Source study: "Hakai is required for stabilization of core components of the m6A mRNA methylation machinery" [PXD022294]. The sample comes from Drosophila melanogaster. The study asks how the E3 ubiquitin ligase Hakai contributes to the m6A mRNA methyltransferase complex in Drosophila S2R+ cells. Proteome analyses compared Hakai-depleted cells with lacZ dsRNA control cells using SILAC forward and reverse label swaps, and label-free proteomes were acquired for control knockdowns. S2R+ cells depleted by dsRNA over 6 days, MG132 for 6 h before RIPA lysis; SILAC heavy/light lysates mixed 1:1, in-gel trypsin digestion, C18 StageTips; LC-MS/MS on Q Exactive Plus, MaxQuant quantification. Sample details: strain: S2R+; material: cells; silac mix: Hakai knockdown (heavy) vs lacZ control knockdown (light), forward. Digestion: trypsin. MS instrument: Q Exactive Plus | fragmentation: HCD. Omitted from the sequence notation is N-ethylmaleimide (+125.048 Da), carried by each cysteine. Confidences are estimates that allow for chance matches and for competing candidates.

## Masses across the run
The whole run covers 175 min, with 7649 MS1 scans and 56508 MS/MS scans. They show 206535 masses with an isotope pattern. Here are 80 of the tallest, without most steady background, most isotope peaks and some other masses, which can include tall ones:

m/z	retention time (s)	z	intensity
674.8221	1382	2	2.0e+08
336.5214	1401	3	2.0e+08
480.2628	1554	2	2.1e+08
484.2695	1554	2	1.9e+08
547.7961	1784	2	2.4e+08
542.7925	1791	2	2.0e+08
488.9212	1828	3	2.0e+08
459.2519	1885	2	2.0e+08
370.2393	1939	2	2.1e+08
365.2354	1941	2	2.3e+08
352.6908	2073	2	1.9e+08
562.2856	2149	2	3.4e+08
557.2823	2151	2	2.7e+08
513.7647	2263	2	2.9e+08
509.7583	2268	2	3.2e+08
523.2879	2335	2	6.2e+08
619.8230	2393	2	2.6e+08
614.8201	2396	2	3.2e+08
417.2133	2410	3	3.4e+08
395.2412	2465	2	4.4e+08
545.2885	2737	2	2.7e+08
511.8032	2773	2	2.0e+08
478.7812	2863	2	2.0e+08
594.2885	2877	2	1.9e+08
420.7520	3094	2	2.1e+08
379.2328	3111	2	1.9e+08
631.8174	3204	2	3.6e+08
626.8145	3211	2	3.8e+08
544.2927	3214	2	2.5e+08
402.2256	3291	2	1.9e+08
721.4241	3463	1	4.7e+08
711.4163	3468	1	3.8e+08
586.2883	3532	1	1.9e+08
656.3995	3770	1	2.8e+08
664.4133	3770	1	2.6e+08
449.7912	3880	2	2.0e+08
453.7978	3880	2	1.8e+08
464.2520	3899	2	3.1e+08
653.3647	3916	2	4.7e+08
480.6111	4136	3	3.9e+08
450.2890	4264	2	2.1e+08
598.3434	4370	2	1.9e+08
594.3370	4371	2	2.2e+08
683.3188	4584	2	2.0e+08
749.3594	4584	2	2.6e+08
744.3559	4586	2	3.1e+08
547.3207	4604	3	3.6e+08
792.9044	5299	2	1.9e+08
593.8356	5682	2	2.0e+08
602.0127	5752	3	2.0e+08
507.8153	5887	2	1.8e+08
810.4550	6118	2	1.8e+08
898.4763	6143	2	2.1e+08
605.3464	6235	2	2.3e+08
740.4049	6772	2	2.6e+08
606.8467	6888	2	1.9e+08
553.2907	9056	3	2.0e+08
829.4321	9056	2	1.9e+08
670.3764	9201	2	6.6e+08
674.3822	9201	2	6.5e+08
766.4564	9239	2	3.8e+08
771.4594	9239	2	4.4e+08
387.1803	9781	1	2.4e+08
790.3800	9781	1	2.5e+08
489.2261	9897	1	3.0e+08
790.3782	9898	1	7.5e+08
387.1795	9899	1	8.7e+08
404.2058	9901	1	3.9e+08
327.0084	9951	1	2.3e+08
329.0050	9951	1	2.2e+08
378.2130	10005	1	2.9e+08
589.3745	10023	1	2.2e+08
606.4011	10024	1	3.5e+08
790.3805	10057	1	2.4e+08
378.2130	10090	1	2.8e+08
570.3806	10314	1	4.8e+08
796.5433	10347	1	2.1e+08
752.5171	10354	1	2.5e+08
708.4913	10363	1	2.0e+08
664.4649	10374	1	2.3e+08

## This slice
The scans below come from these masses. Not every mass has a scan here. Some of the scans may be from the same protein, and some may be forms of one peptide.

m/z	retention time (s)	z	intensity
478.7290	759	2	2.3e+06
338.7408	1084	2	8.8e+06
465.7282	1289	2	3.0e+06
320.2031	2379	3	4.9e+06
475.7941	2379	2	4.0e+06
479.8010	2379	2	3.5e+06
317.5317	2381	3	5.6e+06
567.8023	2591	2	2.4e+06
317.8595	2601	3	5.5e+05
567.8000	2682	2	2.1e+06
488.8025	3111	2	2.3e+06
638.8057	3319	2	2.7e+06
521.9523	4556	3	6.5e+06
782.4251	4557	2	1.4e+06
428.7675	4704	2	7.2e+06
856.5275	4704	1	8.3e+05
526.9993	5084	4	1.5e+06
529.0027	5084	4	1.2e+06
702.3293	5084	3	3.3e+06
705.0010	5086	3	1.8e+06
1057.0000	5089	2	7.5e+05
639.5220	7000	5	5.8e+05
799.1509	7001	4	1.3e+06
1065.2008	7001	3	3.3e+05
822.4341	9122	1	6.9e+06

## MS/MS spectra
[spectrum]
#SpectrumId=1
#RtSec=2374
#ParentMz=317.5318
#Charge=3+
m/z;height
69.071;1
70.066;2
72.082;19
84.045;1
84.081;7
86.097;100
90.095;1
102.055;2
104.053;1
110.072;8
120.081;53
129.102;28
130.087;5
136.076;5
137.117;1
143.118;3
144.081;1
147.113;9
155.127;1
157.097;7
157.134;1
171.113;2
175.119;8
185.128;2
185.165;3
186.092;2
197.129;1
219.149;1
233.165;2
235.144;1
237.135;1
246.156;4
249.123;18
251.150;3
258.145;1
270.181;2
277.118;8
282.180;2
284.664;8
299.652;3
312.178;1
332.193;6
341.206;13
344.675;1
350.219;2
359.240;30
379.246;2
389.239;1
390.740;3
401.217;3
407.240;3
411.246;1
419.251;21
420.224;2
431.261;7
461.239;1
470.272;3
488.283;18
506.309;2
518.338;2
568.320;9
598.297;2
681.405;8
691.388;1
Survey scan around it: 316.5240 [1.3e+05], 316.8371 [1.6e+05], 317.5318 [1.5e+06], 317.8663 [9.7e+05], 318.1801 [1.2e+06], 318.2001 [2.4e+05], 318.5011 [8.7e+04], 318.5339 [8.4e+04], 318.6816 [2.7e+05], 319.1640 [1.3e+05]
Top hit: LGVLHVGQK
Match confidence: 99%
Alternative assignments: none
Protein: Phosphatidylinositol-3-phosphatase SAC1 (Sac1, Q9W0I6)
Matched peaks:
immonium V: 72.082
immonium Q-NH3: 84.045
immonium K-NH3: 84.081
immonium L/I: 86.097
immonium H: 110.072
y1-H2O: 129.102
y1-NH3: 130.087
a2: 143.118
y1: 147.113
int(GV): 157.097
b2: 171.113
int(HV): 237.135
int(LH): 251.150
y2-NH3: 258.145
b3: 270.181
y5^2: 284.664
y3: 332.193
y6^2: 341.206
int(VLH): 350.219
y7^2: 390.740
int(GVLH): 407.240
y8^2: 419.251
y4: 431.261
y5: 568.320
y6: 681.405

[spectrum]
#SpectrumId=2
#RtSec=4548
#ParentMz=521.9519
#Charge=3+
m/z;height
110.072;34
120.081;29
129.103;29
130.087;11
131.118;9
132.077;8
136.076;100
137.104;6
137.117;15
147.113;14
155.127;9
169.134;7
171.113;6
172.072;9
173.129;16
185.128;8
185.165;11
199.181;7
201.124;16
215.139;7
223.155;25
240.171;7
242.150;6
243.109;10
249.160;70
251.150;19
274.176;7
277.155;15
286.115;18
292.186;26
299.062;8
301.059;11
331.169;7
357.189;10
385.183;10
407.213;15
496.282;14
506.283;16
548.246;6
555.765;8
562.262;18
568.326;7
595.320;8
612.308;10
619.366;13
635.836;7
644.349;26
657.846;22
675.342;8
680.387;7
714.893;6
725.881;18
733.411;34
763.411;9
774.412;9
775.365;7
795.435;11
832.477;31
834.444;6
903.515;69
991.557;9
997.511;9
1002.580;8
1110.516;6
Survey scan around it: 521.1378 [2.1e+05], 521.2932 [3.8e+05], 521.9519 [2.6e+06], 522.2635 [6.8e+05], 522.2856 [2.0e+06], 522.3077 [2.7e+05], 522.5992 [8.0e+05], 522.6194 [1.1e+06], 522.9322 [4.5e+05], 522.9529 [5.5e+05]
Top hit: LYGNNVAVNLVDHK[+8.0142]
Match confidence: 99%
Alternative assignments: none
Protein: Phosphatidylinositol-3-phosphatase SAC1 (Sac1, Q9W0I6)
Matched peaks:
immonium H: 110.072
immonium Y: 136.076
y1-H2O: 137.117
y1: 155.127
int(VA): 171.113
int(GN): 172.072
a2: 249.160
y2-H2O: 274.176
b2: 277.155
int(GNN): 286.115
y2: 292.186
int(GNNV): 385.183
y3: 407.213
y4: 506.283
b5: 562.262
y5: 619.366
y12-NH3^2: 635.836
y12^2: 644.349
y13^2: 725.881
y6: 733.411
y7: 832.477
y8: 903.515
y9: 1002.580

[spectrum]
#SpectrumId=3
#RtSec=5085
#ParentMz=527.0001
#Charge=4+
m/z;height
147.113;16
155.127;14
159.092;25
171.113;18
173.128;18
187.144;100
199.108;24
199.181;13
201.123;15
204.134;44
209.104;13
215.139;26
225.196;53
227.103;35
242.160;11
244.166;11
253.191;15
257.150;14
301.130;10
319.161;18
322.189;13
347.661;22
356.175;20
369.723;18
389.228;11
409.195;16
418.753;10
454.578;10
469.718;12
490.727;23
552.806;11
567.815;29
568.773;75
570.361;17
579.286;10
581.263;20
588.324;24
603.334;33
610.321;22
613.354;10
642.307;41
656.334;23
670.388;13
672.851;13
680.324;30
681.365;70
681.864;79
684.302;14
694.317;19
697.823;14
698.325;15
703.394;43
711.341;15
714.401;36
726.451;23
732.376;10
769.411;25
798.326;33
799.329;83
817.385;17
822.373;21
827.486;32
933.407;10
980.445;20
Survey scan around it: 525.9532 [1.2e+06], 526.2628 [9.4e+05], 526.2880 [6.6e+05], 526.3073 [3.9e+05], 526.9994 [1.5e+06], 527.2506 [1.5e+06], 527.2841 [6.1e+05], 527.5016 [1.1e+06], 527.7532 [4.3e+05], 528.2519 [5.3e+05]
Top hit: LAHEQDQFGVYHVFDDGK
Match confidence: 99%
Alternative assignments: none
Protein: Phosphatidylinositol-3-phosphatase SAC1 (Sac1, Q9W0I6)
Matched peaks:
y1: 147.113
y2: 204.134
y3: 319.161
b3: 322.189
b6^2: 347.661
y7^2: 409.195
y8^2: 490.727
y10^2: 568.773
b5: 579.286
y11^2: 642.307
y6: 680.324
b6: 694.317
y12-NH3^2: 697.823
y12-NH3^2 M+1: 698.325
y7: 817.385
b7: 822.373
y8: 980.445

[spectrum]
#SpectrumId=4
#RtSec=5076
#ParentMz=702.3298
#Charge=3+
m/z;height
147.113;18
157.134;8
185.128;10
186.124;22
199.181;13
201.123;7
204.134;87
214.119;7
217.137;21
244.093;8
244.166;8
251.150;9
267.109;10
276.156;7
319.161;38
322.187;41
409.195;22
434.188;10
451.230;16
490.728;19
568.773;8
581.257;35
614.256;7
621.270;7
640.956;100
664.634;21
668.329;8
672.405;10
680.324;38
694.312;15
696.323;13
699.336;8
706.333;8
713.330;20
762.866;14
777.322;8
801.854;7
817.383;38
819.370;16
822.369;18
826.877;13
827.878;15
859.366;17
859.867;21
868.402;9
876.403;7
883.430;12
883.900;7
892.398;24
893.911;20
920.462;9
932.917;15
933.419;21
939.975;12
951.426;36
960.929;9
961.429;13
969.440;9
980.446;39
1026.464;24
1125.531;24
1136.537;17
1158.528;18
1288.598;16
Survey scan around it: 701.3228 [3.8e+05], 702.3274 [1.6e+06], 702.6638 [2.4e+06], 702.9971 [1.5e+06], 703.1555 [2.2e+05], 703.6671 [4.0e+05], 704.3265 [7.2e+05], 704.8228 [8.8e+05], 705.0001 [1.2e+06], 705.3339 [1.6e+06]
The same neutral mass as scan 3, at another charge and at about the same time. The peaks in common include scan 3's y2, y3, y6, y7, y7^2, y8, y8^2 and y10^2.
Top hit: LAHEQDQFGVYHVFDDGK
Match confidence: 99%
Alternative assignments: none
Protein: Phosphatidylinositol-3-phosphatase SAC1 (Sac1, Q9W0I6)
Matched peaks:
y1: 147.113
a2: 157.134
b2: 185.128
y2-H2O: 186.124
y2: 204.134
int(QD): 244.093
int(HE): 267.109
y3: 319.161
b3: 322.187
y7^2: 409.195
y4: 434.188
b4: 451.230
y8^2: 490.728
y10^2: 568.773
y5: 581.257
y16^3: 640.956
y17^3: 664.634
y6: 680.324
b6: 694.312
prec-H2O^3: 696.323
y12^2: 706.333
b12^2: 713.330
b13^2: 762.866
y7: 817.383
y14-NH3^2: 819.370
b7: 822.369
y14^2: 827.878
y15^2: 892.398
b15^2: 893.911
b16^2: 951.426
y16^2: 960.929
y16^2 M+1: 961.429
b8: 969.440
y8: 980.446
b9: 1026.464
b10: 1125.531
y10: 1136.537
b11: 1288.598

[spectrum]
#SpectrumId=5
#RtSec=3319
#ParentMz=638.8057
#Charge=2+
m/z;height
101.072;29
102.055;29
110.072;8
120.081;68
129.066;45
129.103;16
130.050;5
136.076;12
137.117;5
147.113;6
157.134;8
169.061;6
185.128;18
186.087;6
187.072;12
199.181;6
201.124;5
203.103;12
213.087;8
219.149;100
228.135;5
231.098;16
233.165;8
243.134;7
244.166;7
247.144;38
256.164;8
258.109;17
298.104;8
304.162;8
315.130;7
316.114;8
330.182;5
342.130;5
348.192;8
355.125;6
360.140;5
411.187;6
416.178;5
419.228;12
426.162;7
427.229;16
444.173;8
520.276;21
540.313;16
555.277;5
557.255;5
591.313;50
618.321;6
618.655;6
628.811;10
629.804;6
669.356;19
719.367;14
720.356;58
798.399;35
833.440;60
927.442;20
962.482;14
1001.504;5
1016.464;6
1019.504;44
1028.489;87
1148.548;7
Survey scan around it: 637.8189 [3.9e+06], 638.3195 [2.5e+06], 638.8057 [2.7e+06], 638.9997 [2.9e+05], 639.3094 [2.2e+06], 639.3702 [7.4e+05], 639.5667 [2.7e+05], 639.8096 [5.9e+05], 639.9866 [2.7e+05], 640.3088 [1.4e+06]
Top hit: GAEGELEATYAR[+10.0083]
Match confidence: 99%
Alternative assignments: none
Protein: Phosphatidylinositol-3-phosphatase SAC1 (Sac1, Q9W0I6)
Matched peaks:
a2: 101.072
immonium E: 102.055
b2: 129.066
immonium Y: 136.076
y1: 185.128
y2: 256.164
b3: 258.109
int(EGE-H2O): 298.104
b4: 315.130
int(EGE): 316.114
a5: 416.178
y3: 419.228
b5-H2O: 426.162
b5: 444.173
y4: 520.276
b6: 557.255
y5: 591.313
prec-H2O^2: 629.804
y6: 720.356
y7: 833.440
y8: 962.482
y9: 1019.504
y10: 1148.548

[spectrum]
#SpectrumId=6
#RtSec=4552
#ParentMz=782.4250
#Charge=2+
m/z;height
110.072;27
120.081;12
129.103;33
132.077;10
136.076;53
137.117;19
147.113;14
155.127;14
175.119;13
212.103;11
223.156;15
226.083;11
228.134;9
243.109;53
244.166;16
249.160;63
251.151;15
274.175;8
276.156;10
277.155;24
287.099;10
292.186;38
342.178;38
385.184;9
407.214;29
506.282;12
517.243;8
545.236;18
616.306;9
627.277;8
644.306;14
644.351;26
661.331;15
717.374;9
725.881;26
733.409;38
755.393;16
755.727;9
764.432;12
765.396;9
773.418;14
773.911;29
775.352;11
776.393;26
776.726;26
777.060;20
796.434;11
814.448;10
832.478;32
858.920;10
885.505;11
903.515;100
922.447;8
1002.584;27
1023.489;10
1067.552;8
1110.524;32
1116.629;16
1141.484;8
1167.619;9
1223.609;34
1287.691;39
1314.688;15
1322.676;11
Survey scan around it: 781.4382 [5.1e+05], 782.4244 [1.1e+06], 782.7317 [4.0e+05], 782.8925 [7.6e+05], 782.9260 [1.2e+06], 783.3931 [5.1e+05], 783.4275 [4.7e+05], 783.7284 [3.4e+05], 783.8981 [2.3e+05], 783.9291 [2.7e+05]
The same neutral mass as scan 2, at another charge and at about the same time. Recurring here: that scan's y3, y4, y6, y7, y8, y9, y12^2 and y13^2.
Top hit: LYGNNVAVNLVDHK[+8.0142]
Match confidence: 99%
Alternative assignments: none
Protein: Phosphatidylinositol-3-phosphatase SAC1 (Sac1, Q9W0I6)
Matched peaks:
immonium H: 110.072
immonium Y: 136.076
y1-H2O: 137.117
y1: 155.127
int(NL): 228.134
a2: 249.160
y2-H2O: 274.175
b2: 277.155
y2: 292.186
int(GNNV): 385.184
y3: 407.214
y4: 506.282
b5-NH3: 545.236
b6-NH3: 644.306
y12^2: 644.351
b6: 661.331
y13-NH3^2: 717.374
y13^2: 725.881
y6: 733.409
prec-H2O^2: 773.418
prec-NH3^2: 773.911
y7: 832.478
y8-H2O: 885.505
y8: 903.515
y9: 1002.584
y10: 1116.629
y12: 1287.691

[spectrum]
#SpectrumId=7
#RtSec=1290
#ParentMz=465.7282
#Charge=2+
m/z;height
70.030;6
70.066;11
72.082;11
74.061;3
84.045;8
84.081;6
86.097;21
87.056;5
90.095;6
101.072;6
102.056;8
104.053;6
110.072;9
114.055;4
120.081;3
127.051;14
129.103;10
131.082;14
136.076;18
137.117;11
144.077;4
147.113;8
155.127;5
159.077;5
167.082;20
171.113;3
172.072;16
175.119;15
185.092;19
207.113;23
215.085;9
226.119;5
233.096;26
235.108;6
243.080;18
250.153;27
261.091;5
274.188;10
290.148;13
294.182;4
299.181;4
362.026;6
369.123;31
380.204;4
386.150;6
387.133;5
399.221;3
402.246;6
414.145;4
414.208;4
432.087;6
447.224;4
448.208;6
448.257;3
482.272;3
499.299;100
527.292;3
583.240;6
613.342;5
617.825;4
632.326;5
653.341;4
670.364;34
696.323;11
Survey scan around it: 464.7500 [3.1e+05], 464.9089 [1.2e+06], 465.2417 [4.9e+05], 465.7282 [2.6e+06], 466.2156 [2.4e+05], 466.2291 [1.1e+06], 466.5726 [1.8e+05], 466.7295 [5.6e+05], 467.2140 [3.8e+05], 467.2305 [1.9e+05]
Top hit: EMGNPQVR
Match confidence: 99%
Alternative assignments: none
Protein: Phosphatidylinositol-3-phosphatase SAC1 (Sac1, Q9W0I6)
Matched peaks:
immonium P: 70.066
immonium V: 72.082
immonium E-H2O: 84.045
immonium N: 87.056
immonium Q: 101.072
a1: 102.056
immonium M: 104.053
int(GN-CO): 144.077
int(GN): 172.072
y1: 175.119
int(PQ): 226.119
a2: 233.096
b2-H2O: 243.080
y4^2: 250.153
b2: 261.091
y2: 274.188
y3: 402.246
b4-H2O: 414.145
y4-NH3: 482.272
y4: 499.299
y5: 613.342
y6-NH3: 653.341
y6: 670.364

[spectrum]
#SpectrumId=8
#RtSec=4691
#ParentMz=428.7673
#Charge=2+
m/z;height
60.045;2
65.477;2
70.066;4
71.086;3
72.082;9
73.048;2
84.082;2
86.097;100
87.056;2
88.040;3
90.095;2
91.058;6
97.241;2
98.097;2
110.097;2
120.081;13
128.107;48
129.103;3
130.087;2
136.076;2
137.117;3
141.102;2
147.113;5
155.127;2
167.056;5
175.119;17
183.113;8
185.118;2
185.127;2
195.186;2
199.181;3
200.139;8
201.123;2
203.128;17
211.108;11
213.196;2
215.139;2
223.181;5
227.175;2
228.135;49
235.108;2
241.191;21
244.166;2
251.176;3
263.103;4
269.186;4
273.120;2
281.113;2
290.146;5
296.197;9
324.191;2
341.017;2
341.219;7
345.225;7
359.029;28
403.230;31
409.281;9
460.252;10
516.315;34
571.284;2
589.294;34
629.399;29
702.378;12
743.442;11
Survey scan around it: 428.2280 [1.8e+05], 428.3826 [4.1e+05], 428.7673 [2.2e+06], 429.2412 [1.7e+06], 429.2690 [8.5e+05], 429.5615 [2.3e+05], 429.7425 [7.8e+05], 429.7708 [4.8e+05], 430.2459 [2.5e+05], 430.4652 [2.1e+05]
Top hit: LNILIDR
Match confidence: 99%
Alternative assignments: none
Protein: Phosphatidylinositol-3-phosphatase SAC1 (Sac1, Q9W0I6)
Matched peaks:
immonium L/I: 86.097
immonium N: 87.056
immonium D: 88.040
y1: 175.119
int(IL-CO): 199.181
a2: 200.139
b2-NH3: 211.108
int(IL): 227.175
b2: 228.135
y2-NH3: 273.120
y2: 290.146
b3-NH3: 324.191
b3: 341.219
y3: 403.230
y4: 516.315
y5: 629.399
y6: 743.442

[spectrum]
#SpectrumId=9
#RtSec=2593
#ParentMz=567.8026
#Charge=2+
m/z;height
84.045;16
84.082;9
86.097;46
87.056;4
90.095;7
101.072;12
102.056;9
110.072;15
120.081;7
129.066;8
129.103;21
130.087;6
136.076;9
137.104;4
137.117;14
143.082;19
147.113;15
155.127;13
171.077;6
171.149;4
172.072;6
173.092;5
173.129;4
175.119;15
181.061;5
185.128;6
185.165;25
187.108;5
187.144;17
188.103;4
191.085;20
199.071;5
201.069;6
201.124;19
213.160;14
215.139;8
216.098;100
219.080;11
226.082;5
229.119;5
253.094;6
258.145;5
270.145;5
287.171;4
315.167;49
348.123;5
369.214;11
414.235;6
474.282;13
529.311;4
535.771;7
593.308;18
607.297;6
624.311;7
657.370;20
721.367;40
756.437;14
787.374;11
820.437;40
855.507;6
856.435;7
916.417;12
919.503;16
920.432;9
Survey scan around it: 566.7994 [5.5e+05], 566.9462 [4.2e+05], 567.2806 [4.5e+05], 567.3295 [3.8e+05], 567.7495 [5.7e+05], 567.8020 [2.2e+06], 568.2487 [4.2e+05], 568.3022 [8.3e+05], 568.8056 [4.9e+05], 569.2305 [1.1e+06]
Top hit: TNVVQSM[+15.9949]LAR
Match confidence: 99%
Alternative assignments: none
Protein: Phosphatidylinositol-3-phosphatase SAC1 (Sac1, Q9W0I6)
Matched peaks:
immonium Q-NH3: 84.045
immonium L/I: 86.097
immonium N: 87.056
immonium Q: 101.072
y1: 175.119
int(LA): 185.128
a2: 188.103
b2-NH3: 199.071
b2: 216.098
a3: 287.171
b3: 315.167
b4: 414.235
y5-CH4SO: 529.311
y5: 593.308
y6-CH4SO: 657.370
y6: 721.367
y7-CH4SO: 756.437
y7: 820.437
y8-CH4SO: 855.507
y8: 919.503

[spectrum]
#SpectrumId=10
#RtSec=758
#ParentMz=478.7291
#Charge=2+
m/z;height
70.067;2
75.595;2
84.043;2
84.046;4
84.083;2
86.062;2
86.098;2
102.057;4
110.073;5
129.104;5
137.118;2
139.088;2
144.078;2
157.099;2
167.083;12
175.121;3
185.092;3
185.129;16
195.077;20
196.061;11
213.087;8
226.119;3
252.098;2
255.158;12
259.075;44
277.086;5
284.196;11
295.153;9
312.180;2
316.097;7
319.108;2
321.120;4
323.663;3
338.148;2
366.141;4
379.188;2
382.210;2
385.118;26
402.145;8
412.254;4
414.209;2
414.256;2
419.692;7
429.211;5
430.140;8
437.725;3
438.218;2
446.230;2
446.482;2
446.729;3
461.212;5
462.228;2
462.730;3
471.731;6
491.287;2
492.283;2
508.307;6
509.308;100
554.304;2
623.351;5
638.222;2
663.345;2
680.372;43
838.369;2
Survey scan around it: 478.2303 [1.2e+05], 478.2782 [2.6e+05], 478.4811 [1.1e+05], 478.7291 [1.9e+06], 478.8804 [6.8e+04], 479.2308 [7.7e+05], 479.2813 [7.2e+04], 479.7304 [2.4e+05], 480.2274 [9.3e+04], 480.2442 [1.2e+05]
Top hit: EM[+15.9949]GNPQVR[+10.0083]
Match confidence: 99%
Alternative assignments: none
Protein: Phosphatidylinositol-3-phosphatase SAC1 (Sac1, Q9W0I6)
Matched peaks:
immonium P: 70.067
immonium E-H2O: 84.043
a1: 102.057
y1: 185.129
b2-CH4SO: 213.087
int(PQ): 226.119
y4^2: 255.158
b2-H2O: 259.075
b2: 277.086
y2: 284.196
y5^2: 312.180
b3-H2O: 316.097
int(M[+15.9949]GN): 319.108
y7-CH4SO^2: 382.210
y3: 412.254
y7^2: 414.209
b4-H2O: 430.140
prec-CH4SO^2: 446.729
y4-NH3: 492.283
y4: 509.308
y5: 623.351
y6-NH3: 663.345
y6: 680.372

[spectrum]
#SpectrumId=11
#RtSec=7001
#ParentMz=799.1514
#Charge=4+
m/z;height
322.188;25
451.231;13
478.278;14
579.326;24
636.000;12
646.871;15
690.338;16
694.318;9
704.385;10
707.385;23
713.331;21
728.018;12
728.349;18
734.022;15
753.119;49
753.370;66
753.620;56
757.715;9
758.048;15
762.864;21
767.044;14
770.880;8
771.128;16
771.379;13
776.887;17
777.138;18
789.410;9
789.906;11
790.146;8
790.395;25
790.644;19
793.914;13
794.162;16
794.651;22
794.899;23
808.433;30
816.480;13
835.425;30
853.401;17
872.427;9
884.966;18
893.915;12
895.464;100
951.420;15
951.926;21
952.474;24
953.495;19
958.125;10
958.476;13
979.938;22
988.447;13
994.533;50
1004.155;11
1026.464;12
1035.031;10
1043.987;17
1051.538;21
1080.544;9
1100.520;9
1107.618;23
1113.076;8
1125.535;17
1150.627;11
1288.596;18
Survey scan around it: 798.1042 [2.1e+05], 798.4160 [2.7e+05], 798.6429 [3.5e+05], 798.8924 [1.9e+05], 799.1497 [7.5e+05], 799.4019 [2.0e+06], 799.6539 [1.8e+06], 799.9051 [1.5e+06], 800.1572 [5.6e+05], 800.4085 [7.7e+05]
Against scan 3, the neutral mass is about 1088.61 Da heavier. The peaks in common include that scan's b3 and b6. Moved by the same mass, divided by the ion's charge: scan 3's y7^2 to 953.495 (y17^2 here), y8^2 to 1035.031 (y18^2 here), y10^2 to 1113.076 (y20^2 here).
Top hit: LAHEQDQFGVYHVFDDGKLVSTQTGVFR
Match confidence: 99%
Alternative assignments: none
Protein: Phosphatidylinositol-3-phosphatase SAC1 (Sac1, Q9W0I6)
Matched peaks:
b3: 322.188
b4: 451.231
y4: 478.278
y5: 579.326
y17^3: 636.000
y12^2: 646.871
b6: 694.318
y13^2: 704.385
y6: 707.385
b12^2: 713.331
b19^3: 734.022
y26^4: 753.119
y26^4 M+1: 753.370
y26^4 M+2: 753.620
b13^2: 762.864
b20^3: 767.044
y27^4: 770.880
y27^4 M+1: 771.128
y27^4 M+2: 771.379
prec-H2O^4: 794.651
prec-NH3^4: 794.899
y7: 808.433
y15^2: 835.425
b23^3: 872.427
y16^2: 884.966
b15^2: 893.915
y8: 895.464
b16^2: 951.420
b16^2 M+1: 951.926
y17^2: 953.495
b17^2: 979.938
y9: 994.533
b9: 1026.464
y18^2: 1035.031
b18^2: 1043.987
b19^2: 1100.520
y10: 1107.618
y20^2: 1113.076
b10: 1125.535
b11: 1288.596

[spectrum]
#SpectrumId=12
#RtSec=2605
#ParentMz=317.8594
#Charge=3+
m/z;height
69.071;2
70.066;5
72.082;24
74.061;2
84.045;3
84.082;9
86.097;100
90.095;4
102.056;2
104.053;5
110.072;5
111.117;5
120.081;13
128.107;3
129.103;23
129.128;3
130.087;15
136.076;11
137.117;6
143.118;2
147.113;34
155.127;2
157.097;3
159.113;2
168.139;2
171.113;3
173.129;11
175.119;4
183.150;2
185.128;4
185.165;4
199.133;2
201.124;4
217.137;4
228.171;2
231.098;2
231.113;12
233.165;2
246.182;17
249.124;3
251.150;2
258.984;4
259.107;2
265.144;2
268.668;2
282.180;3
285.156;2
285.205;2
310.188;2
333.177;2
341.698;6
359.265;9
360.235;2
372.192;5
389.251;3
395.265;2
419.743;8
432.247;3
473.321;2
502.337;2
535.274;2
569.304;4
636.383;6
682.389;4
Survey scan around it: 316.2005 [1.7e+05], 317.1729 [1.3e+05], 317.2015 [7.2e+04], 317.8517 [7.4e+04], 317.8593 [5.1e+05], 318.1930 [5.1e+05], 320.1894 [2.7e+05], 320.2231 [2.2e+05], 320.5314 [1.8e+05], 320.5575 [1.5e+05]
Relative to scan 1, this peptide measures about 0.98 Da heavier. Shared peaks include that scan's b2 and y1. Moved by the same mass, divided by the ion's charge: that scan's y3 to 333.177, y4 to 432.247, y5 to 569.304, y5^2 to 285.156, y6 to 682.389.
Top hit: LGVLHVGQ[+0.9840]K
Match confidence: 98%
Alternative assignments: none
Protein: Phosphatidylinositol-3-phosphatase SAC1 (Sac1, Q9W0I6)
Matched peaks:
immonium V: 72.082
y1^2: 74.061
immonium K-NH3: 84.082
immonium L/I: 86.097
immonium H: 110.072
y1-H2O: 129.103
y1-NH3: 130.087
a2: 143.118
y1: 147.113
int(GV): 157.097
b2: 171.113
int(LH): 251.150
y5^2: 285.156
y3: 333.177
y6^2: 341.698
y8^2: 419.743
y4: 432.247
y5: 569.304
y6: 682.389

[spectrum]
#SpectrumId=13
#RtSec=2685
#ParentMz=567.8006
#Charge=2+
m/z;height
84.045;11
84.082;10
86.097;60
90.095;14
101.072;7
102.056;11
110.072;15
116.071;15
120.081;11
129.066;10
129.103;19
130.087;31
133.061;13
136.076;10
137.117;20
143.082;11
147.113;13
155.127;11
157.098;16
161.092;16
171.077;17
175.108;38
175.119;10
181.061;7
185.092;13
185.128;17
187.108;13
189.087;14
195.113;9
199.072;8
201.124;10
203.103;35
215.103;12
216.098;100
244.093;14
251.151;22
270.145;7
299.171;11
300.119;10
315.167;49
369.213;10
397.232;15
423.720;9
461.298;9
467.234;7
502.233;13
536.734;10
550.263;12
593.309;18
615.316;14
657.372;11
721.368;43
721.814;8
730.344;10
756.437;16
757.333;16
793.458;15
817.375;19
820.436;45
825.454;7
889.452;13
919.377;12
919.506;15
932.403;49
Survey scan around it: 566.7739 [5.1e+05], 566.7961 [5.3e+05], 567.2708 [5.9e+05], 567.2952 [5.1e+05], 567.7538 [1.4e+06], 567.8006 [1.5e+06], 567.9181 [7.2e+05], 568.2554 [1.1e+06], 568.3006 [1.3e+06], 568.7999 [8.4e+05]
The same precursor as scan 9, but 2 min later. The peaks in common include scan 9's b2, b3, y1, y5, y6, y7 and y8.
Top hit: TNVVQSM[+15.9949]LAR
Match confidence: 99%
Alternative assignments: none
Protein: Phosphatidylinositol-3-phosphatase SAC1 (Sac1, Q9W0I6)
Matched peaks:
immonium Q-NH3: 84.045
immonium L/I: 86.097
immonium Q: 101.072
y1: 175.119
b2-NH3: 199.072
b2: 216.098
b3: 315.167
y5: 593.309
y6-CH4SO: 657.372
y6: 721.368
y7-CH4SO: 756.437
y7: 820.436
b8: 889.452
y8: 919.506

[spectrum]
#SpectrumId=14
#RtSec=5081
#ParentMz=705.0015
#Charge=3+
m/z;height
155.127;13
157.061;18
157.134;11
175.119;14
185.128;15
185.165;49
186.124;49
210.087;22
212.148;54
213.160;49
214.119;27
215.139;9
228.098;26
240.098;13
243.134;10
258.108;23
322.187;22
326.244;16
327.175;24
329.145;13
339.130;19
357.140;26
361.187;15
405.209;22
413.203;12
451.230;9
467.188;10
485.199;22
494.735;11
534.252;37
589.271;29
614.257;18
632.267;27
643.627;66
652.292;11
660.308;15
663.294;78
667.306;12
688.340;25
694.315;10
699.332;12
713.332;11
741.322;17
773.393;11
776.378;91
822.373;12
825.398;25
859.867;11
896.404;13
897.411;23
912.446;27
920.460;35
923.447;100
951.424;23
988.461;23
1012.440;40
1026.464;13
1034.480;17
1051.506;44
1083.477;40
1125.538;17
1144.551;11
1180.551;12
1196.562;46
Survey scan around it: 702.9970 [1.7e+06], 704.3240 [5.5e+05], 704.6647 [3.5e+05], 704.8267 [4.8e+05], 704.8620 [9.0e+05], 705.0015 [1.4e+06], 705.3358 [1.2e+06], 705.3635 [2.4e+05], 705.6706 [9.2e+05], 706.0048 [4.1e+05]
Compared with scan 3, the neutral mass is about 8.01 Da heavier. Shared peaks include that scan's b3, b6 and b7. Moved by the same mass: that scan's y1 to 155.127, y2 to 212.148, y3 to 327.175, y6 to 688.340, y7 to 825.398.
Top hit: LAHEQDQFGVYHVFDDGK[+8.0142]
Match confidence: 99%
Alternative assignments: none
Protein: Phosphatidylinositol-3-phosphatase SAC1 (Sac1, Q9W0I6)
Matched peaks:
y1: 155.127
a2: 157.134
b2: 185.128
y2: 212.148
b3: 322.187
y3: 327.175
y7^2: 413.203
b4: 451.230
y8^2: 494.735
y5: 589.271
y16^3: 643.627
y17^3: 667.306
y6: 688.340
b6: 694.315
b12^2: 713.332
b7: 822.373
y7: 825.398
y15^2: 896.404
b16^2: 951.424
y8: 988.461
b9: 1026.464
b10: 1125.538
y10: 1144.551

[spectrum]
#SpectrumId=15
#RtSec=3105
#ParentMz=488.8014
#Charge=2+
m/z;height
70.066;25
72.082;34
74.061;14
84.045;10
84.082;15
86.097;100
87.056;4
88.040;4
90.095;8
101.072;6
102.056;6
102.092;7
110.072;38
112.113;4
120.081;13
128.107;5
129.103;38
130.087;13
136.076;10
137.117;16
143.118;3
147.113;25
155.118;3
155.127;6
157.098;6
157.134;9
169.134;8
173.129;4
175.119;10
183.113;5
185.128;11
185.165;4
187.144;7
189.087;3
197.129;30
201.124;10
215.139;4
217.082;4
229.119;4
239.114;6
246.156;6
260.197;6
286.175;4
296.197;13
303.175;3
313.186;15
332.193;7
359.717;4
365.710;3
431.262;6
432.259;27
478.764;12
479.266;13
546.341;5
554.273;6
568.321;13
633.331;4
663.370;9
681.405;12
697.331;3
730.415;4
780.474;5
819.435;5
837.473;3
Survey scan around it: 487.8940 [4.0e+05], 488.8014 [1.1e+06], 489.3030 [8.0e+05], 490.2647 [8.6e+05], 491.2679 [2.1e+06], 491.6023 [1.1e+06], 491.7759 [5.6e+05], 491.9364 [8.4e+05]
Against scan 1, this peptide measures about 26.01 Da heavier. Shared peaks include scan 1's y1, y3, y4, y5 and y6. Moved by the same mass: scan 1's b2 to 197.129, b3 to 296.197.
Top hit: [+26.0157]-LGVLHVGQK
Match confidence: 65%
Alternative assignments: none
Protein: Phosphatidylinositol-3-phosphatase SAC1 (Sac1, Q9W0I6), if the peptide is right
Matched peaks:
immonium V: 72.082
immonium Q-NH3: 84.045
immonium K-NH3: 84.082
immonium L/I: 86.097
immonium Q: 101.072
immonium H: 110.072
a1: 112.113
y1-H2O: 129.103
y1-NH3: 130.087
y1: 147.113
int(GV): 157.098
a2: 169.134
b2: 197.129
b3: 296.197
y3: 332.193
y4: 431.262
b5: 546.341
y5: 568.321
y6: 681.405
y7: 780.474

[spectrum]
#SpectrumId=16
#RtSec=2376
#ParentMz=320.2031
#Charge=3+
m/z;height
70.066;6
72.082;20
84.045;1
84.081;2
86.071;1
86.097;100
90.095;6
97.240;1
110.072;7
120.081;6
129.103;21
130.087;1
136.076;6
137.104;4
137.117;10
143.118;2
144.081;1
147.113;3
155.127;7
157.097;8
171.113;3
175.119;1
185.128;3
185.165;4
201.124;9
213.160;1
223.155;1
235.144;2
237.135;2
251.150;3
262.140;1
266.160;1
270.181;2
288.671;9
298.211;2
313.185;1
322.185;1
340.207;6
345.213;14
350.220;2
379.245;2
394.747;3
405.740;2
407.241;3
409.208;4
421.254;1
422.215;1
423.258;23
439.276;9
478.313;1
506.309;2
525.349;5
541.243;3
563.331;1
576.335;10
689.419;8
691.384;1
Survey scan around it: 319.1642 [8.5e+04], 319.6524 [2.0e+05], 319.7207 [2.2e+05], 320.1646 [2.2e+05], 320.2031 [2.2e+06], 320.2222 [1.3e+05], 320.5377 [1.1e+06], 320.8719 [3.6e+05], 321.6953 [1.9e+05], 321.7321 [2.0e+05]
Compared with scan 1, this peptide measures about 8.01 Da heavier. Recurring here: scan 1's b2 and b3. Shifted by that mass, divided by the ion's charge: scan 1's y1 to 155.127, y3 to 340.207, y4 to 439.276, y5 to 576.335, y5^2 to 288.671.
Top hit: LGVLHVGQK[+8.0142]
Match confidence: 99%
Alternative assignments: none
Protein: Phosphatidylinositol-3-phosphatase SAC1 (Sac1, Q9W0I6)
Matched peaks:
immonium V: 72.082
immonium Q-NH3: 84.045
immonium L/I: 86.097
immonium H: 110.072
int(GV-CO): 129.103
y1-H2O: 137.117
a2: 143.118
y1: 155.127
int(GV): 157.097
b2: 171.113
int(VL-CO): 185.165
int(VL): 213.160
int(LH-CO): 223.155
int(HV): 237.135
int(LH): 251.150
y2-NH3: 266.160
b3: 270.181
y5^2: 288.671
y3: 340.207
y6^2: 345.213
int(VLH): 350.220
y7^2: 394.747
int(GVLH): 407.241
int(HVGQ): 422.215
y8^2: 423.258
y4: 439.276
y5: 576.335
y6: 689.419

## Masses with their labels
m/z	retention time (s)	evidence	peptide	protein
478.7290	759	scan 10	EM[+15.9949]GNPQVR[+10.0083]	Sac1
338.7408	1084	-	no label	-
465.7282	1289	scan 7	EMGNPQVR	Sac1
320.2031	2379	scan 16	LGVLHVGQK[+8.0142]	Sac1
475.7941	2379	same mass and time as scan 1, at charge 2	LGVLHVGQK	Sac1
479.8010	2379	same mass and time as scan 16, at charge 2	LGVLHVGQK[+8.0142]	Sac1
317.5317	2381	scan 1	LGVLHVGQK	Sac1
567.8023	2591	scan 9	TNVVQSM[+15.9949]LAR	Sac1
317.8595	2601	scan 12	LGVLHVGQ[+0.9840]K	Sac1
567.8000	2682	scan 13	TNVVQSM[+15.9949]LAR	Sac1
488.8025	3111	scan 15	[+26.0157]-LGVLHVGQK (uncertain)	Sac1, if the peptide is right
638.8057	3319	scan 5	GAEGELEATYAR[+10.0083]	Sac1
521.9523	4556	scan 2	LYGNNVAVNLVDHK[+8.0142]	Sac1
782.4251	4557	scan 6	LYGNNVAVNLVDHK[+8.0142]	Sac1
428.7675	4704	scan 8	LNILIDR	Sac1
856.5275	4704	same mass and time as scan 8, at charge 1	LNILIDR	Sac1
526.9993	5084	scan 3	LAHEQDQFGVYHVFDDGK	Sac1
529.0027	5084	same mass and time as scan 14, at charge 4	LAHEQDQFGVYHVFDDGK[+8.0142]	Sac1
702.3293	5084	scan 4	LAHEQDQFGVYHVFDDGK	Sac1
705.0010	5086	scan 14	LAHEQDQFGVYHVFDDGK[+8.0142]	Sac1
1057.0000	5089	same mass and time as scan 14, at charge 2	LAHEQDQFGVYHVFDDGK[+8.0142]	Sac1
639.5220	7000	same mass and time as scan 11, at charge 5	LAHEQDQFGVYHVFDDGKLVSTQTGVFR	Sac1
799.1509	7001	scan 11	LAHEQDQFGVYHVFDDGKLVSTQTGVFR	Sac1
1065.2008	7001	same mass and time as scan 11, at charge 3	LAHEQDQFGVYHVFDDGKLVSTQTGVFR	Sac1
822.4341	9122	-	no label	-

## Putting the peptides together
- Scans 1, 2, 3, 4, 5, 6, 7, 8, 9, 10, 11, 12, 13, 14 and 16: 8 peptides of Phosphatidylinositol-3-phosphatase SAC1 (Sac1, Q9W0I6). These scans cover residues 297-322, 326-333, 351-385, 395-404 and 414-422 of its 592 residues. Scan 15 may belong here too.